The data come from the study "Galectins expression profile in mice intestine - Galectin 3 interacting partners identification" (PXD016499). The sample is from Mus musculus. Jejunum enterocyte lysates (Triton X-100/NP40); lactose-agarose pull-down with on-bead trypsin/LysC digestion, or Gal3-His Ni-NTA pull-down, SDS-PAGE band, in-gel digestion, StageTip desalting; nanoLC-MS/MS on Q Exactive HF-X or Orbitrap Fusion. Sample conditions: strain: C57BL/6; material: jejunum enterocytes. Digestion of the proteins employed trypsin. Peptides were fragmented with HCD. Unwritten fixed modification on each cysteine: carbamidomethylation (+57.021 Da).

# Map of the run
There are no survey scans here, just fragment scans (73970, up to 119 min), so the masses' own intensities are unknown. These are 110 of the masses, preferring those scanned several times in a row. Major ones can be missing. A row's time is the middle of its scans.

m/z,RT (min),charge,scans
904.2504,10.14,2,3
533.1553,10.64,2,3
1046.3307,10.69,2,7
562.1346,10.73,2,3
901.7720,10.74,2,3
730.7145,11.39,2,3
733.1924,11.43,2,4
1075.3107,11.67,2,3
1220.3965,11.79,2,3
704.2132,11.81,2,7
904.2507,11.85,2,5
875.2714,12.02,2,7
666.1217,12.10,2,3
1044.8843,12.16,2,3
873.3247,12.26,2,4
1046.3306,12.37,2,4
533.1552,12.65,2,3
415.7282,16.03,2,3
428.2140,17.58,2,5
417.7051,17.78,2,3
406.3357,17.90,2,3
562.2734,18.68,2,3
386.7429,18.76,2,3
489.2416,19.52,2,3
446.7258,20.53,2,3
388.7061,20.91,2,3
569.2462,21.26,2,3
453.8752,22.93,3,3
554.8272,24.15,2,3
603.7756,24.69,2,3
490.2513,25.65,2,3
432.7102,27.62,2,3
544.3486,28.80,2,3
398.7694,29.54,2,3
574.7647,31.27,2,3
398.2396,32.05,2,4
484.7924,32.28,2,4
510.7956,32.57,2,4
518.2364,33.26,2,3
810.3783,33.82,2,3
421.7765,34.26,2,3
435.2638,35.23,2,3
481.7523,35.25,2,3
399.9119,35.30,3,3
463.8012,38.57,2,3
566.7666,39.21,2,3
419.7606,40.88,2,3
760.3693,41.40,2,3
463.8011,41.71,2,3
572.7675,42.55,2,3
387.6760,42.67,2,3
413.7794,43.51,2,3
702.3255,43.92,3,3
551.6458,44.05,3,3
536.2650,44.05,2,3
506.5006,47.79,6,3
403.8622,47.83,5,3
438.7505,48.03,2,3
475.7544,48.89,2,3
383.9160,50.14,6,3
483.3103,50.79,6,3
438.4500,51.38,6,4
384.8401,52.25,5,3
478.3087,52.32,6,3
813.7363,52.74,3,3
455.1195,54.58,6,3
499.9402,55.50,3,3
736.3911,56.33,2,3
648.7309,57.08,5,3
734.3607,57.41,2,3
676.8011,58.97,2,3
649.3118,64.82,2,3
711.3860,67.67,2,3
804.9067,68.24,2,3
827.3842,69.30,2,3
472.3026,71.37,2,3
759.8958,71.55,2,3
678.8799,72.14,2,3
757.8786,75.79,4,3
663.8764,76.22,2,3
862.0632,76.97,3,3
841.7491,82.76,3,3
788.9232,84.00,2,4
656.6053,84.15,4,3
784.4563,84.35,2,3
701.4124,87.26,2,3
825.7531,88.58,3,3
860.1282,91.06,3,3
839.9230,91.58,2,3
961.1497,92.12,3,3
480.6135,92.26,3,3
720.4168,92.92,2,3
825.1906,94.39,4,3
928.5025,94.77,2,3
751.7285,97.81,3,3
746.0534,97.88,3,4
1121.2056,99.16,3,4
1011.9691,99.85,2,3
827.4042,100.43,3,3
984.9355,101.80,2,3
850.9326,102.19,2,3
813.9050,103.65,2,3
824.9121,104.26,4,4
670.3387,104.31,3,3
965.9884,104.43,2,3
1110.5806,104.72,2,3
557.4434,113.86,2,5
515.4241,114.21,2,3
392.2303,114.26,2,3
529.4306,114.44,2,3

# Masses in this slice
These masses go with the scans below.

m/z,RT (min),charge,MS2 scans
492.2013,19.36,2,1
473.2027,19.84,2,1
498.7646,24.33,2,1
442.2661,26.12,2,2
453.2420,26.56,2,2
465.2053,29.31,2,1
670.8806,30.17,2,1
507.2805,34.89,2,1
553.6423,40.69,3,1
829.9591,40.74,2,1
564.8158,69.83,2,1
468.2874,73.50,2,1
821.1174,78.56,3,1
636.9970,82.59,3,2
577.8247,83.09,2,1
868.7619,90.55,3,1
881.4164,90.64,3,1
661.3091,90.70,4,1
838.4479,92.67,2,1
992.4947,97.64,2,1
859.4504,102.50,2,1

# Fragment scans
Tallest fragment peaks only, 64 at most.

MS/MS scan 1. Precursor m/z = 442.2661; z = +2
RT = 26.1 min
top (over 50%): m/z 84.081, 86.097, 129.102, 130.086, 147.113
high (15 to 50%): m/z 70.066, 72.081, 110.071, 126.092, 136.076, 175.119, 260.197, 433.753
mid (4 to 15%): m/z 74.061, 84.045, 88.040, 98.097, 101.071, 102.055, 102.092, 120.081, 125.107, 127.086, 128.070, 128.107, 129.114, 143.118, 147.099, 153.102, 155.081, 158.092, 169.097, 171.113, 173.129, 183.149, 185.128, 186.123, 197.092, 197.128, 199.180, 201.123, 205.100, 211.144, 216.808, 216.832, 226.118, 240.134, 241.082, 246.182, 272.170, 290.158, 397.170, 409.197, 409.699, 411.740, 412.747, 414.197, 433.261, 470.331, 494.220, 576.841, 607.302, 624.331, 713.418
Proposed peptide: [+42.0106]-KNEPIIK (90%)
Interpreted peaks: y1 at 147.113 | y2 at 260.197 | y4 at 470.331 | y6 at 713.418 | b1 at 171.113 | b3 at 414.197 | b5 at 624.331 | y1-H2O at 129.102 | y1-NH3 at 130.086 | b3-NH3 at 397.170 | b4-NH3 at 494.220 | b5-NH3 at 607.302 | a1 at 143.118 | precursor-H2O^2 at 433.261 | precursor-NH3^2 at 433.753 | int PI-CO at 183.149 | int PI at 211.144 | imm(P) at 70.066 | imm(E-H2O) at 84.045 | imm(K-NH3) at 84.081 | imm(L/I) at 86.097 | imm(E) at 102.055

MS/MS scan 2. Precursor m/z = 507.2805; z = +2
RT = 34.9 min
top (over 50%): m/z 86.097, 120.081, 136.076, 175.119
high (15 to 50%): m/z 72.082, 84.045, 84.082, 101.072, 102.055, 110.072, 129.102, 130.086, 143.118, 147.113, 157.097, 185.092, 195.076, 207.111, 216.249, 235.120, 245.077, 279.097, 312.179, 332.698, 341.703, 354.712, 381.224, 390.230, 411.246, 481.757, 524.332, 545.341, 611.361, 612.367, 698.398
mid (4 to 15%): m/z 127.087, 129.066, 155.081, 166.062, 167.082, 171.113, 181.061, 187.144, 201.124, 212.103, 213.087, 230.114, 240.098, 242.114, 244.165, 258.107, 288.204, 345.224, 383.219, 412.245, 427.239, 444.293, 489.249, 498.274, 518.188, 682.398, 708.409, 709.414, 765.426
Proposed peptide: FSPHTVLGR (99%)
Interpreted peaks: y1 at 175.119 | y3 at 345.224 | y4 at 444.293 | y5 at 545.341 | y6 at 682.398 | y6^2 at 341.703 | y7^2 at 390.230 | y6-H2O^2 at 332.698 | y7-H2O^2 at 381.224 | a2 at 207.111 | precursor-H2O^2 at 498.274 | imm(V) at 72.082 | imm(L/I) at 86.097 | imm(H) at 110.072 | imm(F) at 120.081

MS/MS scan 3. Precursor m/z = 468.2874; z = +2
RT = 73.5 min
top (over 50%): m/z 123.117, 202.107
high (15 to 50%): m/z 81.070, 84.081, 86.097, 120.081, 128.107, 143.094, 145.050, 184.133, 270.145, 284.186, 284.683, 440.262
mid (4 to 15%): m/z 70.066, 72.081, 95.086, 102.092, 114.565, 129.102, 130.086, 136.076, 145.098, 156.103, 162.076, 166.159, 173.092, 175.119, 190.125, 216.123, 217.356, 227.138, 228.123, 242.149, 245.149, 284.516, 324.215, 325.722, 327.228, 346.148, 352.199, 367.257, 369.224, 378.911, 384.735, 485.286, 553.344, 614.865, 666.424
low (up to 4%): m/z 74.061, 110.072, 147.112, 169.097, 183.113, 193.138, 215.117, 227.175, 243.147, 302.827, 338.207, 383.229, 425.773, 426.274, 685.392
Proposed peptide: [+42.0106]-INLIAPPR (75%); else none of these (25%)
Interpreted peaks: y1 at 175.119 | y3 at 369.224 | y4 at 440.262 | y5 at 553.344 | y6 at 666.424 | b1 at 156.103 | b2 at 270.145 | b3 at 383.229 | y3-NH3 at 352.199 | a1 at 128.107 | a2 at 242.149 | imm(P) at 70.066 | imm(L/I) at 86.097

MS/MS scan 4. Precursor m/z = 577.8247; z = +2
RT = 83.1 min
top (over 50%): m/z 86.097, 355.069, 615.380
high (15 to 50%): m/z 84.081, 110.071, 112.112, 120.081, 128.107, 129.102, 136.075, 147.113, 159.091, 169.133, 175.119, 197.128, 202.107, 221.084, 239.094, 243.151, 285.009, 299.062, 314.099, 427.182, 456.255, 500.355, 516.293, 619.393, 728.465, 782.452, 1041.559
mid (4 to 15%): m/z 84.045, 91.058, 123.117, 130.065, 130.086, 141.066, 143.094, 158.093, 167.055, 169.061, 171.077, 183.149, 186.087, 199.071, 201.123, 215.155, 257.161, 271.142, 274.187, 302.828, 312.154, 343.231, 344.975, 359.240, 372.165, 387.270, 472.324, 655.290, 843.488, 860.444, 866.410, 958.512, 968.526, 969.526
Proposed peptide: [+26.0157]-LGDDIDLIVR (75%); else none of these (25%)
Interpreted peaks: y1 at 175.119 | y2 at 274.187 | y3 at 387.270 | y4 at 500.355 | y5 at 615.380 | y6 at 728.465 | y7 at 843.488 | y8 at 958.512 | b2 at 197.128 | b3 at 312.154 | b4 at 427.182 | b6 at 655.290 | y1-NH3 at 158.093 | y2-NH3 at 257.161 | a1 at 112.112 | a2 at 169.133 | imm(L/I) at 86.097

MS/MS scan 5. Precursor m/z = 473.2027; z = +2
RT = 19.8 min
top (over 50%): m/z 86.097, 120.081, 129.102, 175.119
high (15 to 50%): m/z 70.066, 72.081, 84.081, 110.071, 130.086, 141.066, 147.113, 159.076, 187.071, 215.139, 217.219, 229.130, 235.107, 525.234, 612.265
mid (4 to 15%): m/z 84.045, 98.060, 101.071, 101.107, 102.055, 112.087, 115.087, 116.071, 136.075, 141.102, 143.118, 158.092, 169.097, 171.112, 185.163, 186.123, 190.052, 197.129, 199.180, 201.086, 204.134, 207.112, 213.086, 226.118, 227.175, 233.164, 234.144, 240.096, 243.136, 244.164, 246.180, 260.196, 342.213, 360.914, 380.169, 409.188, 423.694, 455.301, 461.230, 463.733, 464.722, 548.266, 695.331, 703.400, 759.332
Proposed peptide: ADFSGM[+15.9949]SSK (99%)
Interpreted peaks: y1 at 147.113 | y2 at 234.144 | y5 at 525.234 | y6 at 612.265 | y7 at 759.332 | y7^2 at 380.169 | b2 at 187.071 | y1-H2O at 129.102 | y1-NH3 at 130.086 | y6-CH4SO at 548.266 | y7-CH4SO at 695.331 | a2 at 159.076 | imm(K-NH3) at 84.081 | imm(K) at 101.107 | imm(F) at 120.081

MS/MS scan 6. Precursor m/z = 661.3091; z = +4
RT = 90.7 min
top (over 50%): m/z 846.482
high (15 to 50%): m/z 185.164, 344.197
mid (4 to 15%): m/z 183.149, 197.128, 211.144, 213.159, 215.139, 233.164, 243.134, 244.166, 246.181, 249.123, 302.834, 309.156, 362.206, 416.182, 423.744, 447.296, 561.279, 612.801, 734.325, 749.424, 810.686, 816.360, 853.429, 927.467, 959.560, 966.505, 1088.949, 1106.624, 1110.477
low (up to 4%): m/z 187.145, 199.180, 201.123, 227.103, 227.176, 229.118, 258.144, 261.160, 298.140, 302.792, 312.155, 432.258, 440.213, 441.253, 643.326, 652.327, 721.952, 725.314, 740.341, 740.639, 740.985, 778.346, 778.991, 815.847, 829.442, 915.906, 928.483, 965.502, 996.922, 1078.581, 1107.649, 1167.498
Proposed peptide: no peptide assigned

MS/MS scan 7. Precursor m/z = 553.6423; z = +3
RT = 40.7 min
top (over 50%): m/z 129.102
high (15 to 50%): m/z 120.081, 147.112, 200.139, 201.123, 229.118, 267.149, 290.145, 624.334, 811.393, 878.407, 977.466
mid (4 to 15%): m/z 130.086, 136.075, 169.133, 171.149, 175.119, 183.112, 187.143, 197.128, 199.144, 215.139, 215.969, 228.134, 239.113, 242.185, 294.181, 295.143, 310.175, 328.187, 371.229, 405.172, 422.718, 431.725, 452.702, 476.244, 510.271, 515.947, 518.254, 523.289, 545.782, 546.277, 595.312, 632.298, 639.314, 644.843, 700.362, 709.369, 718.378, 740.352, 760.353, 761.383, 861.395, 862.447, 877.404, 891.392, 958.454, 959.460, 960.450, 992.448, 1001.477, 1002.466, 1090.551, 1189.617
Proposed peptide: LKEVVLDTHTTQFK (99%)
Interpreted peaks: y1 at 147.112 | y2 at 294.181 | y4 at 523.289 | y5 at 624.334 | y6 at 761.383 | y7 at 862.447 | y7^2 at 431.725 | y8 at 977.466 | y9 at 1090.551 | y9^2 at 545.782 | y10 at 1189.617 | y10^2 at 595.312 | y11^2 at 644.843 | y12^2 at 709.369 | y13^3 at 515.947 | b2 at 242.185 | b3 at 371.229 | y1-H2O at 129.102 | y1-NH3 at 130.086 | y7-H2O^2 at 422.718 | y8-H2O at 959.460 | y8-NH3 at 960.450 | y12-H2O^2 at 700.362 | int EVV-H2O at 310.175 | int EVV at 328.187 | imm(F) at 120.081

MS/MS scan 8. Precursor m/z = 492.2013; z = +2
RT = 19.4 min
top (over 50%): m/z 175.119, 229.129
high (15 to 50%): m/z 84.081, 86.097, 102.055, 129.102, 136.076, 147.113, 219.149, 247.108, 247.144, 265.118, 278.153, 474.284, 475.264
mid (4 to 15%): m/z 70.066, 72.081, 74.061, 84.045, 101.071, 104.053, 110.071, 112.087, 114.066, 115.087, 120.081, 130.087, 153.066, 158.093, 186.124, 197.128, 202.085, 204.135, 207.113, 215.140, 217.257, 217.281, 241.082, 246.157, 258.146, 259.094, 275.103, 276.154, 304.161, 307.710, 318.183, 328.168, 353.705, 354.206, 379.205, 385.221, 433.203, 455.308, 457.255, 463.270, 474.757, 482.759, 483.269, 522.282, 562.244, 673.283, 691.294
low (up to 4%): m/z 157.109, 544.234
Proposed peptide: EYEEEER (85%); else none of these (15%)
Interpreted peaks: y1 at 175.119 | y2 at 304.161 | y3 at 433.203 | y4 at 562.244 | y5 at 691.294 | y1-H2O at 157.109 | y1-NH3 at 158.093 | y4-H2O at 544.234 | y5-H2O at 673.283 | b2-H2O at 275.103 | a1 at 102.055 | a2 at 265.118 | imm(E-H2O) at 84.045 | imm(R-NH3) at 112.087 | imm(Y) at 136.076

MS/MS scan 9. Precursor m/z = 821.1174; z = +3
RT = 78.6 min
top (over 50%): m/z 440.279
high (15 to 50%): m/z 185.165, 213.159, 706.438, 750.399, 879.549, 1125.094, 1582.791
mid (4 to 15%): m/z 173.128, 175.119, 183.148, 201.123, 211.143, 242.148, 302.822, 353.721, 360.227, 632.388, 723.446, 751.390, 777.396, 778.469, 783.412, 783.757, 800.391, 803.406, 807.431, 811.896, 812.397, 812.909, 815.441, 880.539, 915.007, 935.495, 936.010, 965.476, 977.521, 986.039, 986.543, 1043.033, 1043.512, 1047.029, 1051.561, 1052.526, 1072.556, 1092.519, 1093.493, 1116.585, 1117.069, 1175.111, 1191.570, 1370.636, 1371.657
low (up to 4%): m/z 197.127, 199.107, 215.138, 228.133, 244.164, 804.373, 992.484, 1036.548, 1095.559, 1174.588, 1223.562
Proposed peptide: IVFMTTNYIDRLDPALIRPGR (90%)
Interpreted peaks: y1 at 175.119 | y8 at 879.549 | y8^2 at 440.279 | y11^2 at 632.388 | y17^2 at 986.039 | y18^2 at 1051.561 | y19^2 at 1125.094 | y19^3 at 750.399 | b2 at 213.159 | b3 at 360.227 | b13 at 1582.791 | y17-NH3^2 at 977.521 | y19-NH3^2 at 1116.585 | a2 at 185.165 | precursor-NH3^3 at 815.441 | y17^2 isotope at 986.543

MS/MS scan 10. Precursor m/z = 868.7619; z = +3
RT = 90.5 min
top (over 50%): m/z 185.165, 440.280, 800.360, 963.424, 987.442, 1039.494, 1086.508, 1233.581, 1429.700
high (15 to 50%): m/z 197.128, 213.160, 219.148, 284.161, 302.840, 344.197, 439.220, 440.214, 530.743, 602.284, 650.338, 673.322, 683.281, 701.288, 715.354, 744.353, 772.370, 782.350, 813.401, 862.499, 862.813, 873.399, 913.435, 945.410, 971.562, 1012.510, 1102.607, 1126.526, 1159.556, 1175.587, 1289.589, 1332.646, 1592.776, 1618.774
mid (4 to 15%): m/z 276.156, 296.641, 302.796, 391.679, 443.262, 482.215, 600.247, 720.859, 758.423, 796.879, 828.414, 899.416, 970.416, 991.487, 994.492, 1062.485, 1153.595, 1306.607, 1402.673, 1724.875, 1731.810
Proposed peptide: VIPLGGDCTVYPVFVNEAAYYEK (99%)
Interpreted peaks: y2 at 276.156 | y3 at 439.220 | y4 at 602.284 | y5 at 673.322 | y6 at 744.353 | y7 at 873.399 | y8 at 987.442 | y9 at 1086.508 | y10 at 1233.581 | y11 at 1332.646 | y12 at 1429.700 | y12^2 at 715.354 | y13 at 1592.776 | y13^2 at 796.879 | b2 at 213.160 | b9 at 913.435 | b10 at 1012.510 | b11 at 1175.587 | y8-NH3 at 970.416 | b10-H2O at 994.492 | a2 at 185.165 | int PV at 197.128 | int PVF at 344.197 | int PLGGD at 440.214 | int PVFV at 443.262 | int PLGGDC at 600.247

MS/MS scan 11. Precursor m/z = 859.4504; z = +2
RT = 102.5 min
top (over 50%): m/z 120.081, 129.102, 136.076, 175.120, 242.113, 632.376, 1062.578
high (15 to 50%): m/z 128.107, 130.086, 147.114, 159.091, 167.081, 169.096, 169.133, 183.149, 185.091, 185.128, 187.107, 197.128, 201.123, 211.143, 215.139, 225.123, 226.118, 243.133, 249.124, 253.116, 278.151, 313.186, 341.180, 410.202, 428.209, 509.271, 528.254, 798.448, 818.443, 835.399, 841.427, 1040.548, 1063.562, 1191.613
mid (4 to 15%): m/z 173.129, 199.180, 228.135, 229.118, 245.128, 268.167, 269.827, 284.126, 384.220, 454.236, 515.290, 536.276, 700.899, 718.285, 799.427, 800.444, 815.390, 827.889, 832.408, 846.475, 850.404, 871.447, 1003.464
Proposed peptide: [+42.0106]-AAGVSVEPFWPGLFAK (90%)
Interpreted peaks: y1 at 147.114 | y6 at 632.376 | y7 at 818.443 | y9 at 1062.578 | y10 at 1191.613 | b2 at 185.091 | b3 at 242.113 | b4 at 341.180 | b5 at 428.209 | y1-H2O at 129.102 | y1-NH3 at 130.086 | y2-NH3 at 201.123 | b2-H2O at 167.081 | b5-H2O at 410.202 | b6-H2O at 509.271 | a4 at 313.186 | int AGV at 228.135 | int PGL at 268.167 | imm(F) at 120.081 | imm(W) at 159.091

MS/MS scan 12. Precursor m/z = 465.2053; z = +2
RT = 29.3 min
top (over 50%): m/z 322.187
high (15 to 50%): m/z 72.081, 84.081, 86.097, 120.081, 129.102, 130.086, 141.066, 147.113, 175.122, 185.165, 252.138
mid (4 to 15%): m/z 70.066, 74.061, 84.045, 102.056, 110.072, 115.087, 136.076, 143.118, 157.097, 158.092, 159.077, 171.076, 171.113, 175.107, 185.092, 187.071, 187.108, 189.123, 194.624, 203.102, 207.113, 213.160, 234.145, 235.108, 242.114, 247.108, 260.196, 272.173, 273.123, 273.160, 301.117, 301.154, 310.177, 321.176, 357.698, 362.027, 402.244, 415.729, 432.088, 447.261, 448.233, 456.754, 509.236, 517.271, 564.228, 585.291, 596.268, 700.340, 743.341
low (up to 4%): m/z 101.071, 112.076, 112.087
Relative to scan 5, the neutral mass is about 15.99 Da lighter. Recurring here: scan 5's b2, y1 and y2. Moved by the same mass: that scan's y5 to 509.236, y6 to 596.268, y7 to 743.341.
Proposed peptide: ADFSGMSSK (99%)
Interpreted peaks: y1 at 147.113 | y2 at 234.145 | y3 at 321.176 | y5 at 509.236 | y6 at 596.268 | y7 at 743.341 | b2 at 187.071 | y1-H2O at 129.102 | y1-NH3 at 130.086 | a2 at 159.077 | imm(K-NH3) at 84.081 | imm(F) at 120.081

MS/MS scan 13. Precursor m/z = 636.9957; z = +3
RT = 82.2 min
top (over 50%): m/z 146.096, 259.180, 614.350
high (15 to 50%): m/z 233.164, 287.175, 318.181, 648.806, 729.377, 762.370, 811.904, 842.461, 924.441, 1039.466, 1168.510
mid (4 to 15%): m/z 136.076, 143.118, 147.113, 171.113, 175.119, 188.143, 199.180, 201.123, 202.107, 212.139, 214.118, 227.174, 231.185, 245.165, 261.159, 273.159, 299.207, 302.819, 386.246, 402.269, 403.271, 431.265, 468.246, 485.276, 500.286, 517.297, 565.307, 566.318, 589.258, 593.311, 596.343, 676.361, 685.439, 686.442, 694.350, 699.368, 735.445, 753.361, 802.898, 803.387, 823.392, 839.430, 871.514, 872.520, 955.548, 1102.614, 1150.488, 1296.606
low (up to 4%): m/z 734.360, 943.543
Proposed peptide: [+26.0157]-IFVGGIKEDTEEYNLR (75%); else none of these (25%)
Interpreted peaks: y1 at 175.119 | y4 at 565.307 | y5 at 694.350 | y6 at 823.392 | y7 at 924.441 | y8 at 1039.466 | y9 at 1168.510 | y10 at 1296.606 | y10^2 at 648.806 | y13^2 at 762.370 | y14^2 at 811.904 | b2 at 287.175 | b3 at 386.246 | b5 at 500.286 | y13-H2O^2 at 753.361 | y14-H2O^2 at 802.898 | y14-NH3^2 at 803.387 | a2 at 259.180 | int GI-CO at 143.118 | int GI at 171.113 | int VGG at 214.118 | int GIK at 299.207 | imm(Y) at 136.076

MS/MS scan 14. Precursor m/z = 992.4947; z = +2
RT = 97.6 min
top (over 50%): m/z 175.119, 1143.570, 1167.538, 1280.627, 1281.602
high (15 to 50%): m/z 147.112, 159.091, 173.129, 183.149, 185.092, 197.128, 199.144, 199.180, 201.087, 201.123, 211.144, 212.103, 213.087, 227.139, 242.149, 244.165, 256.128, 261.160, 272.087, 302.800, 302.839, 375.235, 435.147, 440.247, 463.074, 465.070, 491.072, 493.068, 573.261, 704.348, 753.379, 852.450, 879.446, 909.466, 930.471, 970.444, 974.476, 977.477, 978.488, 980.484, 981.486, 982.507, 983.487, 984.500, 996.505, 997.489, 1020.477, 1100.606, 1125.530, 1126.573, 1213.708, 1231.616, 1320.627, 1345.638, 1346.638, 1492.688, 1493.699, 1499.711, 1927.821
Proposed peptide: [+42.0106]-ALYSNILGEENTYLWR (35%); else none of these (65%)
Interpreted peaks: y1 at 175.119 | y6 at 852.450 | y7 at 981.486 | y9 at 1167.538 | y10 at 1280.627 | y14^2 at 879.446 | b2 at 227.139 | b6 at 704.348 | b5-H2O at 573.261 | b13-H2O at 1492.688 | b13-NH3 at 1493.699 | a2 at 199.144 | precursor-H2O^2 at 983.487 | imm(W) at 159.091

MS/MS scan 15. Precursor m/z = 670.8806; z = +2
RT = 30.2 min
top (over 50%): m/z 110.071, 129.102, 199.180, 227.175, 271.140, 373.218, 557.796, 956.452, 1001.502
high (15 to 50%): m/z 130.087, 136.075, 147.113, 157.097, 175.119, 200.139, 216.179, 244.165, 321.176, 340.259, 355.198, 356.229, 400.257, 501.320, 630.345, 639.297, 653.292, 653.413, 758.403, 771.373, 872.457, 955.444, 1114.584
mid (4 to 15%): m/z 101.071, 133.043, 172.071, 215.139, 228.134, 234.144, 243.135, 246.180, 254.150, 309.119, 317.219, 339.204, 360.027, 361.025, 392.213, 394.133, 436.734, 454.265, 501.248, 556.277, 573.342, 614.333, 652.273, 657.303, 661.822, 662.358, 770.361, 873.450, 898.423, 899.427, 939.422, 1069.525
Proposed peptide: LIIENQEKPRT (99%)
Interpreted peaks: y3 at 373.218 | y4 at 501.320 | y6 at 758.403 | y7 at 872.457 | y7^2 at 436.734 | y8 at 1001.502 | y8^2 at 501.248 | y9 at 1114.584 | y9^2 at 557.796 | y10^2 at 614.333 | b2 at 227.175 | b3 at 340.259 | a2 at 199.180 | precursor-NH3^2 at 662.358 | int EKP at 355.198 | imm(Q) at 101.071
Further peaks fit a co-eluting peptide: VGNIGQTNYASSK (2+), giving y1 at 147.113 | b2 at 157.097 | y2 at 234.144 | b3 at 271.140 | y3 at 321.176 | y4 at 392.213 | y7 at 770.361 | y8 at 898.423 | y9 at 955.444

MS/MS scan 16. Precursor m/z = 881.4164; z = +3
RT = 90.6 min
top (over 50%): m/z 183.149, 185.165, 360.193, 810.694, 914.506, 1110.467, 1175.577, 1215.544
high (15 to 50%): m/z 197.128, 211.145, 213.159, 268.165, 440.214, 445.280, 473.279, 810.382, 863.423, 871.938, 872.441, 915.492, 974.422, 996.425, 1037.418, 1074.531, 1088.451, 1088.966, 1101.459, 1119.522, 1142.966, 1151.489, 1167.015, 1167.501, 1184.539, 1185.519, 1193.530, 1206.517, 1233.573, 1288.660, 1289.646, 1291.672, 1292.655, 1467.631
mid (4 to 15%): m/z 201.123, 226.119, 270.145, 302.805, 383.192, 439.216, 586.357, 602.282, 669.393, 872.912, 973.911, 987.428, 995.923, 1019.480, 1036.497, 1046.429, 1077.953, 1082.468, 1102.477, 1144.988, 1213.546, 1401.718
Proposed peptide: VIPLGGDCTVYPVFVNEAAYYEK + a potassium ion in place of a proton (+37.956 Da) (site open) (30%); else none of these (70%)
Interpreted peaks: y3 at 439.216 | y4 at 602.282 | y12 at 1467.631 | y16^2 at 995.923 | y19^2 at 1110.467 | y20^2 at 1167.015 | y21^2 at 1215.544 | y21^3 at 810.694 | b2 at 213.159 | b11 at 1175.577 | y16-NH3^2 at 987.428 | y19-H2O^2 at 1101.459 | y21-H2O^2 at 1206.517 | a2 at 185.165 | int PLG at 268.165 | int VYP at 360.193 | int PLGGD at 440.214 | y16^2 isotope at 996.425

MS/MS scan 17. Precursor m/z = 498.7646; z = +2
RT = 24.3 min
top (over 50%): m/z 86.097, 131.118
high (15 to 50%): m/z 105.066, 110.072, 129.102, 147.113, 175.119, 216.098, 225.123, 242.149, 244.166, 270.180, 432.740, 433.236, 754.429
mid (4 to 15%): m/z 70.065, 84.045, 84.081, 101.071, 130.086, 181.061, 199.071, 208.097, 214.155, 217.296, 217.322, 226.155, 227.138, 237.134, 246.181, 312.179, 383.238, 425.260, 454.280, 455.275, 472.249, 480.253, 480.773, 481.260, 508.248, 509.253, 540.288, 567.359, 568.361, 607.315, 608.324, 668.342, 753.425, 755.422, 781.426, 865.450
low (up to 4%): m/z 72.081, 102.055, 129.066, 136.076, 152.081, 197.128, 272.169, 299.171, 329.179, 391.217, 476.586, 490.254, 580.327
Proposed peptide: SQLQDLHR (99%)
Interpreted peaks: y1 at 175.119 | y2 at 312.179 | y3 at 425.260 | y4 at 540.288 | y5 at 668.342 | y6 at 781.426 | y6^2 at 391.217 | b2 at 216.098 | b3 at 329.179 | b2-NH3 at 199.071 | precursor-NH3^2 at 490.254 | imm(Q-NH3) at 84.045 | imm(L/I) at 86.097 | imm(Q) at 101.071 | imm(H) at 110.072

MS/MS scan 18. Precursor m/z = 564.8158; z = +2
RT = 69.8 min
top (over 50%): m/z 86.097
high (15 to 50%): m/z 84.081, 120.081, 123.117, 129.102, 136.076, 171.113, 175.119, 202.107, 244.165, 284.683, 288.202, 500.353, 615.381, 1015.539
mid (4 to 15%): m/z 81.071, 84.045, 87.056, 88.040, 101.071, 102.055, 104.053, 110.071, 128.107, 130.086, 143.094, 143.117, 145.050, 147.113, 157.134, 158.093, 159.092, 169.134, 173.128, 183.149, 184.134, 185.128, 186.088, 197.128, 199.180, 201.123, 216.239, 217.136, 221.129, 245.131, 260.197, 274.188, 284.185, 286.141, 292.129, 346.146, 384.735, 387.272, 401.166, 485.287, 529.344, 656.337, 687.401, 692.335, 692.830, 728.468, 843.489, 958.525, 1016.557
Proposed peptide: LGDDIDLIVR (99%)
Interpreted peaks: y1 at 175.119 | y2 at 274.188 | y3 at 387.272 | y4 at 500.353 | y5 at 615.381 | y6 at 728.468 | y7 at 843.489 | y8 at 958.525 | y9 at 1015.539 | b2 at 171.113 | b3 at 286.141 | b4 at 401.166 | y1-NH3 at 158.093 | a2 at 143.117 | imm(L/I) at 86.097 | imm(D) at 88.040

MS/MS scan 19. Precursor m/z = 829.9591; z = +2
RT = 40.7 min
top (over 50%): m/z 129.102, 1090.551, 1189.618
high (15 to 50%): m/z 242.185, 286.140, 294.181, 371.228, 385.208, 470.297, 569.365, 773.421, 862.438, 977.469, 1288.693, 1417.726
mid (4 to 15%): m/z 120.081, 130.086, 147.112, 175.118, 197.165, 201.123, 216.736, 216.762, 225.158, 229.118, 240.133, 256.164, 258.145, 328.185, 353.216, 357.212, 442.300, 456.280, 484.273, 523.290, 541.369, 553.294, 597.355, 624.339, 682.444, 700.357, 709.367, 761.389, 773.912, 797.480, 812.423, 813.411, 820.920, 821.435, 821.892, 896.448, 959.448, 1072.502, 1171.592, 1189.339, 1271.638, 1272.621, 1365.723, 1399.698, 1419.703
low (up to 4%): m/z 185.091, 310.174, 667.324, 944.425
Same neutral mass as scan 7, at another charge and at about the same time. Recurring here: scan 7's y4, y5, y6, y7, y8, y9, y10 and y12^2.
Proposed peptide: LKEVVLDTHTTQFK (99%)
Interpreted peaks: y1 at 147.112 | y2 at 294.181 | y4 at 523.290 | y5 at 624.339 | y6 at 761.389 | y7 at 862.438 | y8 at 977.469 | y9 at 1090.551 | y10 at 1189.618 | y11 at 1288.693 | y12 at 1417.726 | y12^2 at 709.367 | y13^2 at 773.421 | b2 at 242.185 | b3 at 371.228 | b4 at 470.297 | b5 at 569.365 | b6 at 682.444 | b7 at 797.480 | b12 at 1365.723 | y1-H2O at 129.102 | y1-NH3 at 130.086 | y8-H2O at 959.448 | y10-H2O at 1171.592 | y11-NH3 at 1271.638 | y12-H2O at 1399.698 | y12-H2O^2 at 700.357 | b2-NH3 at 225.158 | b3-H2O at 353.216 | a4 at 442.300 | a5 at 541.369 | precursor-NH3^2 at 821.435 | int EV-CO at 201.123 | int EV at 229.118 | int KE-H2O at 240.133 | int KE at 258.145 | int EVV-H2O at 310.174 | int EVV at 328.185 | int KEV at 357.212 | int KEVV at 456.280 | imm(F) at 120.081

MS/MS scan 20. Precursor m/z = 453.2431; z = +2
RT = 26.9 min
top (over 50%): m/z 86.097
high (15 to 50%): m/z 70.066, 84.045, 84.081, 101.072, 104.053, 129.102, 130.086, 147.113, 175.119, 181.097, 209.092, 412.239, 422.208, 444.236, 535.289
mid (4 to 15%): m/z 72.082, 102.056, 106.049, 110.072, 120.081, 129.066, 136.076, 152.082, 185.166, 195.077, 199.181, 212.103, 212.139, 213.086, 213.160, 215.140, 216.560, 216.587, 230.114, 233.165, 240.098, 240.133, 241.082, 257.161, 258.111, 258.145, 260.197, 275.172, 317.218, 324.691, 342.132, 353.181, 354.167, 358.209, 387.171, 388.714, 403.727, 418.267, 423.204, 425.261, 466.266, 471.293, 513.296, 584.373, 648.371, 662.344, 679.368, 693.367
Proposed peptide: QELLM[+15.9949]QK (99%)
Interpreted peaks: y1 at 147.113 | y2 at 275.172 | y3 at 422.208 | y4 at 535.289 | y5 at 648.371 | y5^2 at 324.691 | b2 at 258.111 | y1-H2O at 129.102 | y1-NH3 at 130.086 | y2-H2O at 257.161 | y2-NH3 at 258.145 | y3-CH4SO at 358.209 | y4-CH4SO at 471.293 | y5-CH4SO at 584.373 | b2-H2O at 240.098 | b2-NH3 at 241.082 | b3-H2O at 353.181 | b3-NH3 at 354.167 | b4-H2O at 466.266 | a1 at 101.072 | a2 at 230.114 | precursor-H2O^2 at 444.236 | imm(E-H2O) at 84.045 | imm(K-NH3) at 84.081 | imm(L/I) at 86.097 | imm(E) at 102.056 | imm(M) at 104.053

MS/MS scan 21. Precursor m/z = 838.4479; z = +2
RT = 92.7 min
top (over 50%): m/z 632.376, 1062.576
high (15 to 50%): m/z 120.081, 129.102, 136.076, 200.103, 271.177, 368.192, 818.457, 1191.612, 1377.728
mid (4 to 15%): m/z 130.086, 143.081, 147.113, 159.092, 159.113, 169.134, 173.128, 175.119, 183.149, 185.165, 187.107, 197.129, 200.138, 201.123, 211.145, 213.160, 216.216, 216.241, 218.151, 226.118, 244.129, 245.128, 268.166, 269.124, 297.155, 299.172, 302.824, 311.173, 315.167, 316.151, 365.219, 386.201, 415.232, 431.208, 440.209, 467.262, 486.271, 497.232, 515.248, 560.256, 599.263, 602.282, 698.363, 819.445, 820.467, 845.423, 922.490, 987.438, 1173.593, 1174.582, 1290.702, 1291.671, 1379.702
Against scan 11, the neutral mass is about 42.00 Da lighter. Shared peaks include scan 11's y1, y6, y7, y9 and y10. Moved by the same mass: that scan's b2 to 143.081, b3 to 200.103, b4 to 299.172, b5 to 386.201.
Proposed peptide: AAGVSVEPFWPGLFAK (99%)
Interpreted peaks: y1 at 147.113 | y2 at 218.151 | y3 at 365.219 | y6 at 632.376 | y7 at 818.457 | y9 at 1062.576 | y10 at 1191.612 | y11 at 1290.702 | y12 at 1377.728 | b2 at 143.081 | b3 at 200.103 | b4 at 299.172 | b5 at 386.201 | y1-H2O at 129.102 | y1-NH3 at 130.086 | y2-H2O at 200.138 | y2-NH3 at 201.123 | y10-H2O at 1173.593 | y10-NH3 at 1174.582 | b5-H2O at 368.192 | b6-H2O at 467.262 | a4 at 271.177 | int VS-CO at 159.113 | int VS at 187.107 | int GVS-H2O at 226.118 | int GVS at 244.129 | int PF at 245.128 | int PGL at 268.166 | int AGVS at 315.167 | int SVE at 316.151 | int PGLF at 415.232 | int PFW at 431.208 | int PGLFA at 486.271 | int PFWPGL at 698.363 | imm(F) at 120.081 | imm(W) at 159.092

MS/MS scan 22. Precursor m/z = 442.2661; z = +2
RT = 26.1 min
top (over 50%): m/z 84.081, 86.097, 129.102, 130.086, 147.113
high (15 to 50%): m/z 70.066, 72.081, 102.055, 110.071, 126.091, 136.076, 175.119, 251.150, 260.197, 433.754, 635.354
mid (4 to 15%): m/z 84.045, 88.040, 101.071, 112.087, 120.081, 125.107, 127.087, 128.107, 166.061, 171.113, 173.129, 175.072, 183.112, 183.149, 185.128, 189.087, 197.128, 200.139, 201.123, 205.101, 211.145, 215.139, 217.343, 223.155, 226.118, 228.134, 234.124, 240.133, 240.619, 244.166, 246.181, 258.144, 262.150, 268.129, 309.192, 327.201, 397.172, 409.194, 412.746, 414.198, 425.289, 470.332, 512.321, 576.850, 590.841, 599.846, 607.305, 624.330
The same precursor as scan 1 and at about the same time. The peaks in common include scan 1's b1, b3, b5, y1, y2 and y4.
Proposed peptide: [+42.0106]-KNEPIIK (85%); else none of these (15%)
Interpreted peaks: y1 at 147.113 | y2 at 260.197 | y4 at 470.332 | b1 at 171.113 | b3 at 414.198 | b5 at 624.330 | y1-H2O at 129.102 | y1-NH3 at 130.086 | b2-NH3 at 268.129 | b3-NH3 at 397.172 | b5-NH3 at 607.305 | precursor-NH3^2 at 433.754 | imm(P) at 70.066 | imm(E-H2O) at 84.045 | imm(K-NH3) at 84.081 | imm(L/I) at 86.097 | imm(E) at 102.055

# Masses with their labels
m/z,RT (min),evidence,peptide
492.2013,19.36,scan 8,EYEEEER
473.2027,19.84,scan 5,ADFSGM[+15.9949]SSK
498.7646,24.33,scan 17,SQLQDLHR
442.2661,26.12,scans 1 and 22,[+42.0106]-KNEPIIK
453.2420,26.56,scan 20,QELLM[+15.9949]QK
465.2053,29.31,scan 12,ADFSGMSSK
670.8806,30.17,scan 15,LIIENQEKPRT
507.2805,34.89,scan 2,FSPHTVLGR
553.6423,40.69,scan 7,LKEVVLDTHTTQFK
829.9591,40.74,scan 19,LKEVVLDTHTTQFK
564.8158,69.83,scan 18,LGDDIDLIVR
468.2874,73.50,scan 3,[+42.0106]-INLIAPPR (uncertain)
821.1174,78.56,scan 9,IVFMTTNYIDRLDPALIRPGR
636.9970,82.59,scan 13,[+26.0157]-IFVGGIKEDTEEYNLR (uncertain)
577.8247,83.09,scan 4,[+26.0157]-LGDDIDLIVR (uncertain)
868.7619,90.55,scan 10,VIPLGGDCTVYPVFVNEAAYYEK
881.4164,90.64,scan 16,"VIPLGGDCTVYPVFVNEAAYYEK plus a potassium ion in place of a proton (+37.956 Da), site not determined (only a guess)"
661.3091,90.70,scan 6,unknown
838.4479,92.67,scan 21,AAGVSVEPFWPGLFAK
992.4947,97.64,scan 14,[+42.0106]-ALYSNILGEENTYLWR (only a guess)
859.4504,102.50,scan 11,[+42.0106]-AAGVSVEPFWPGLFAK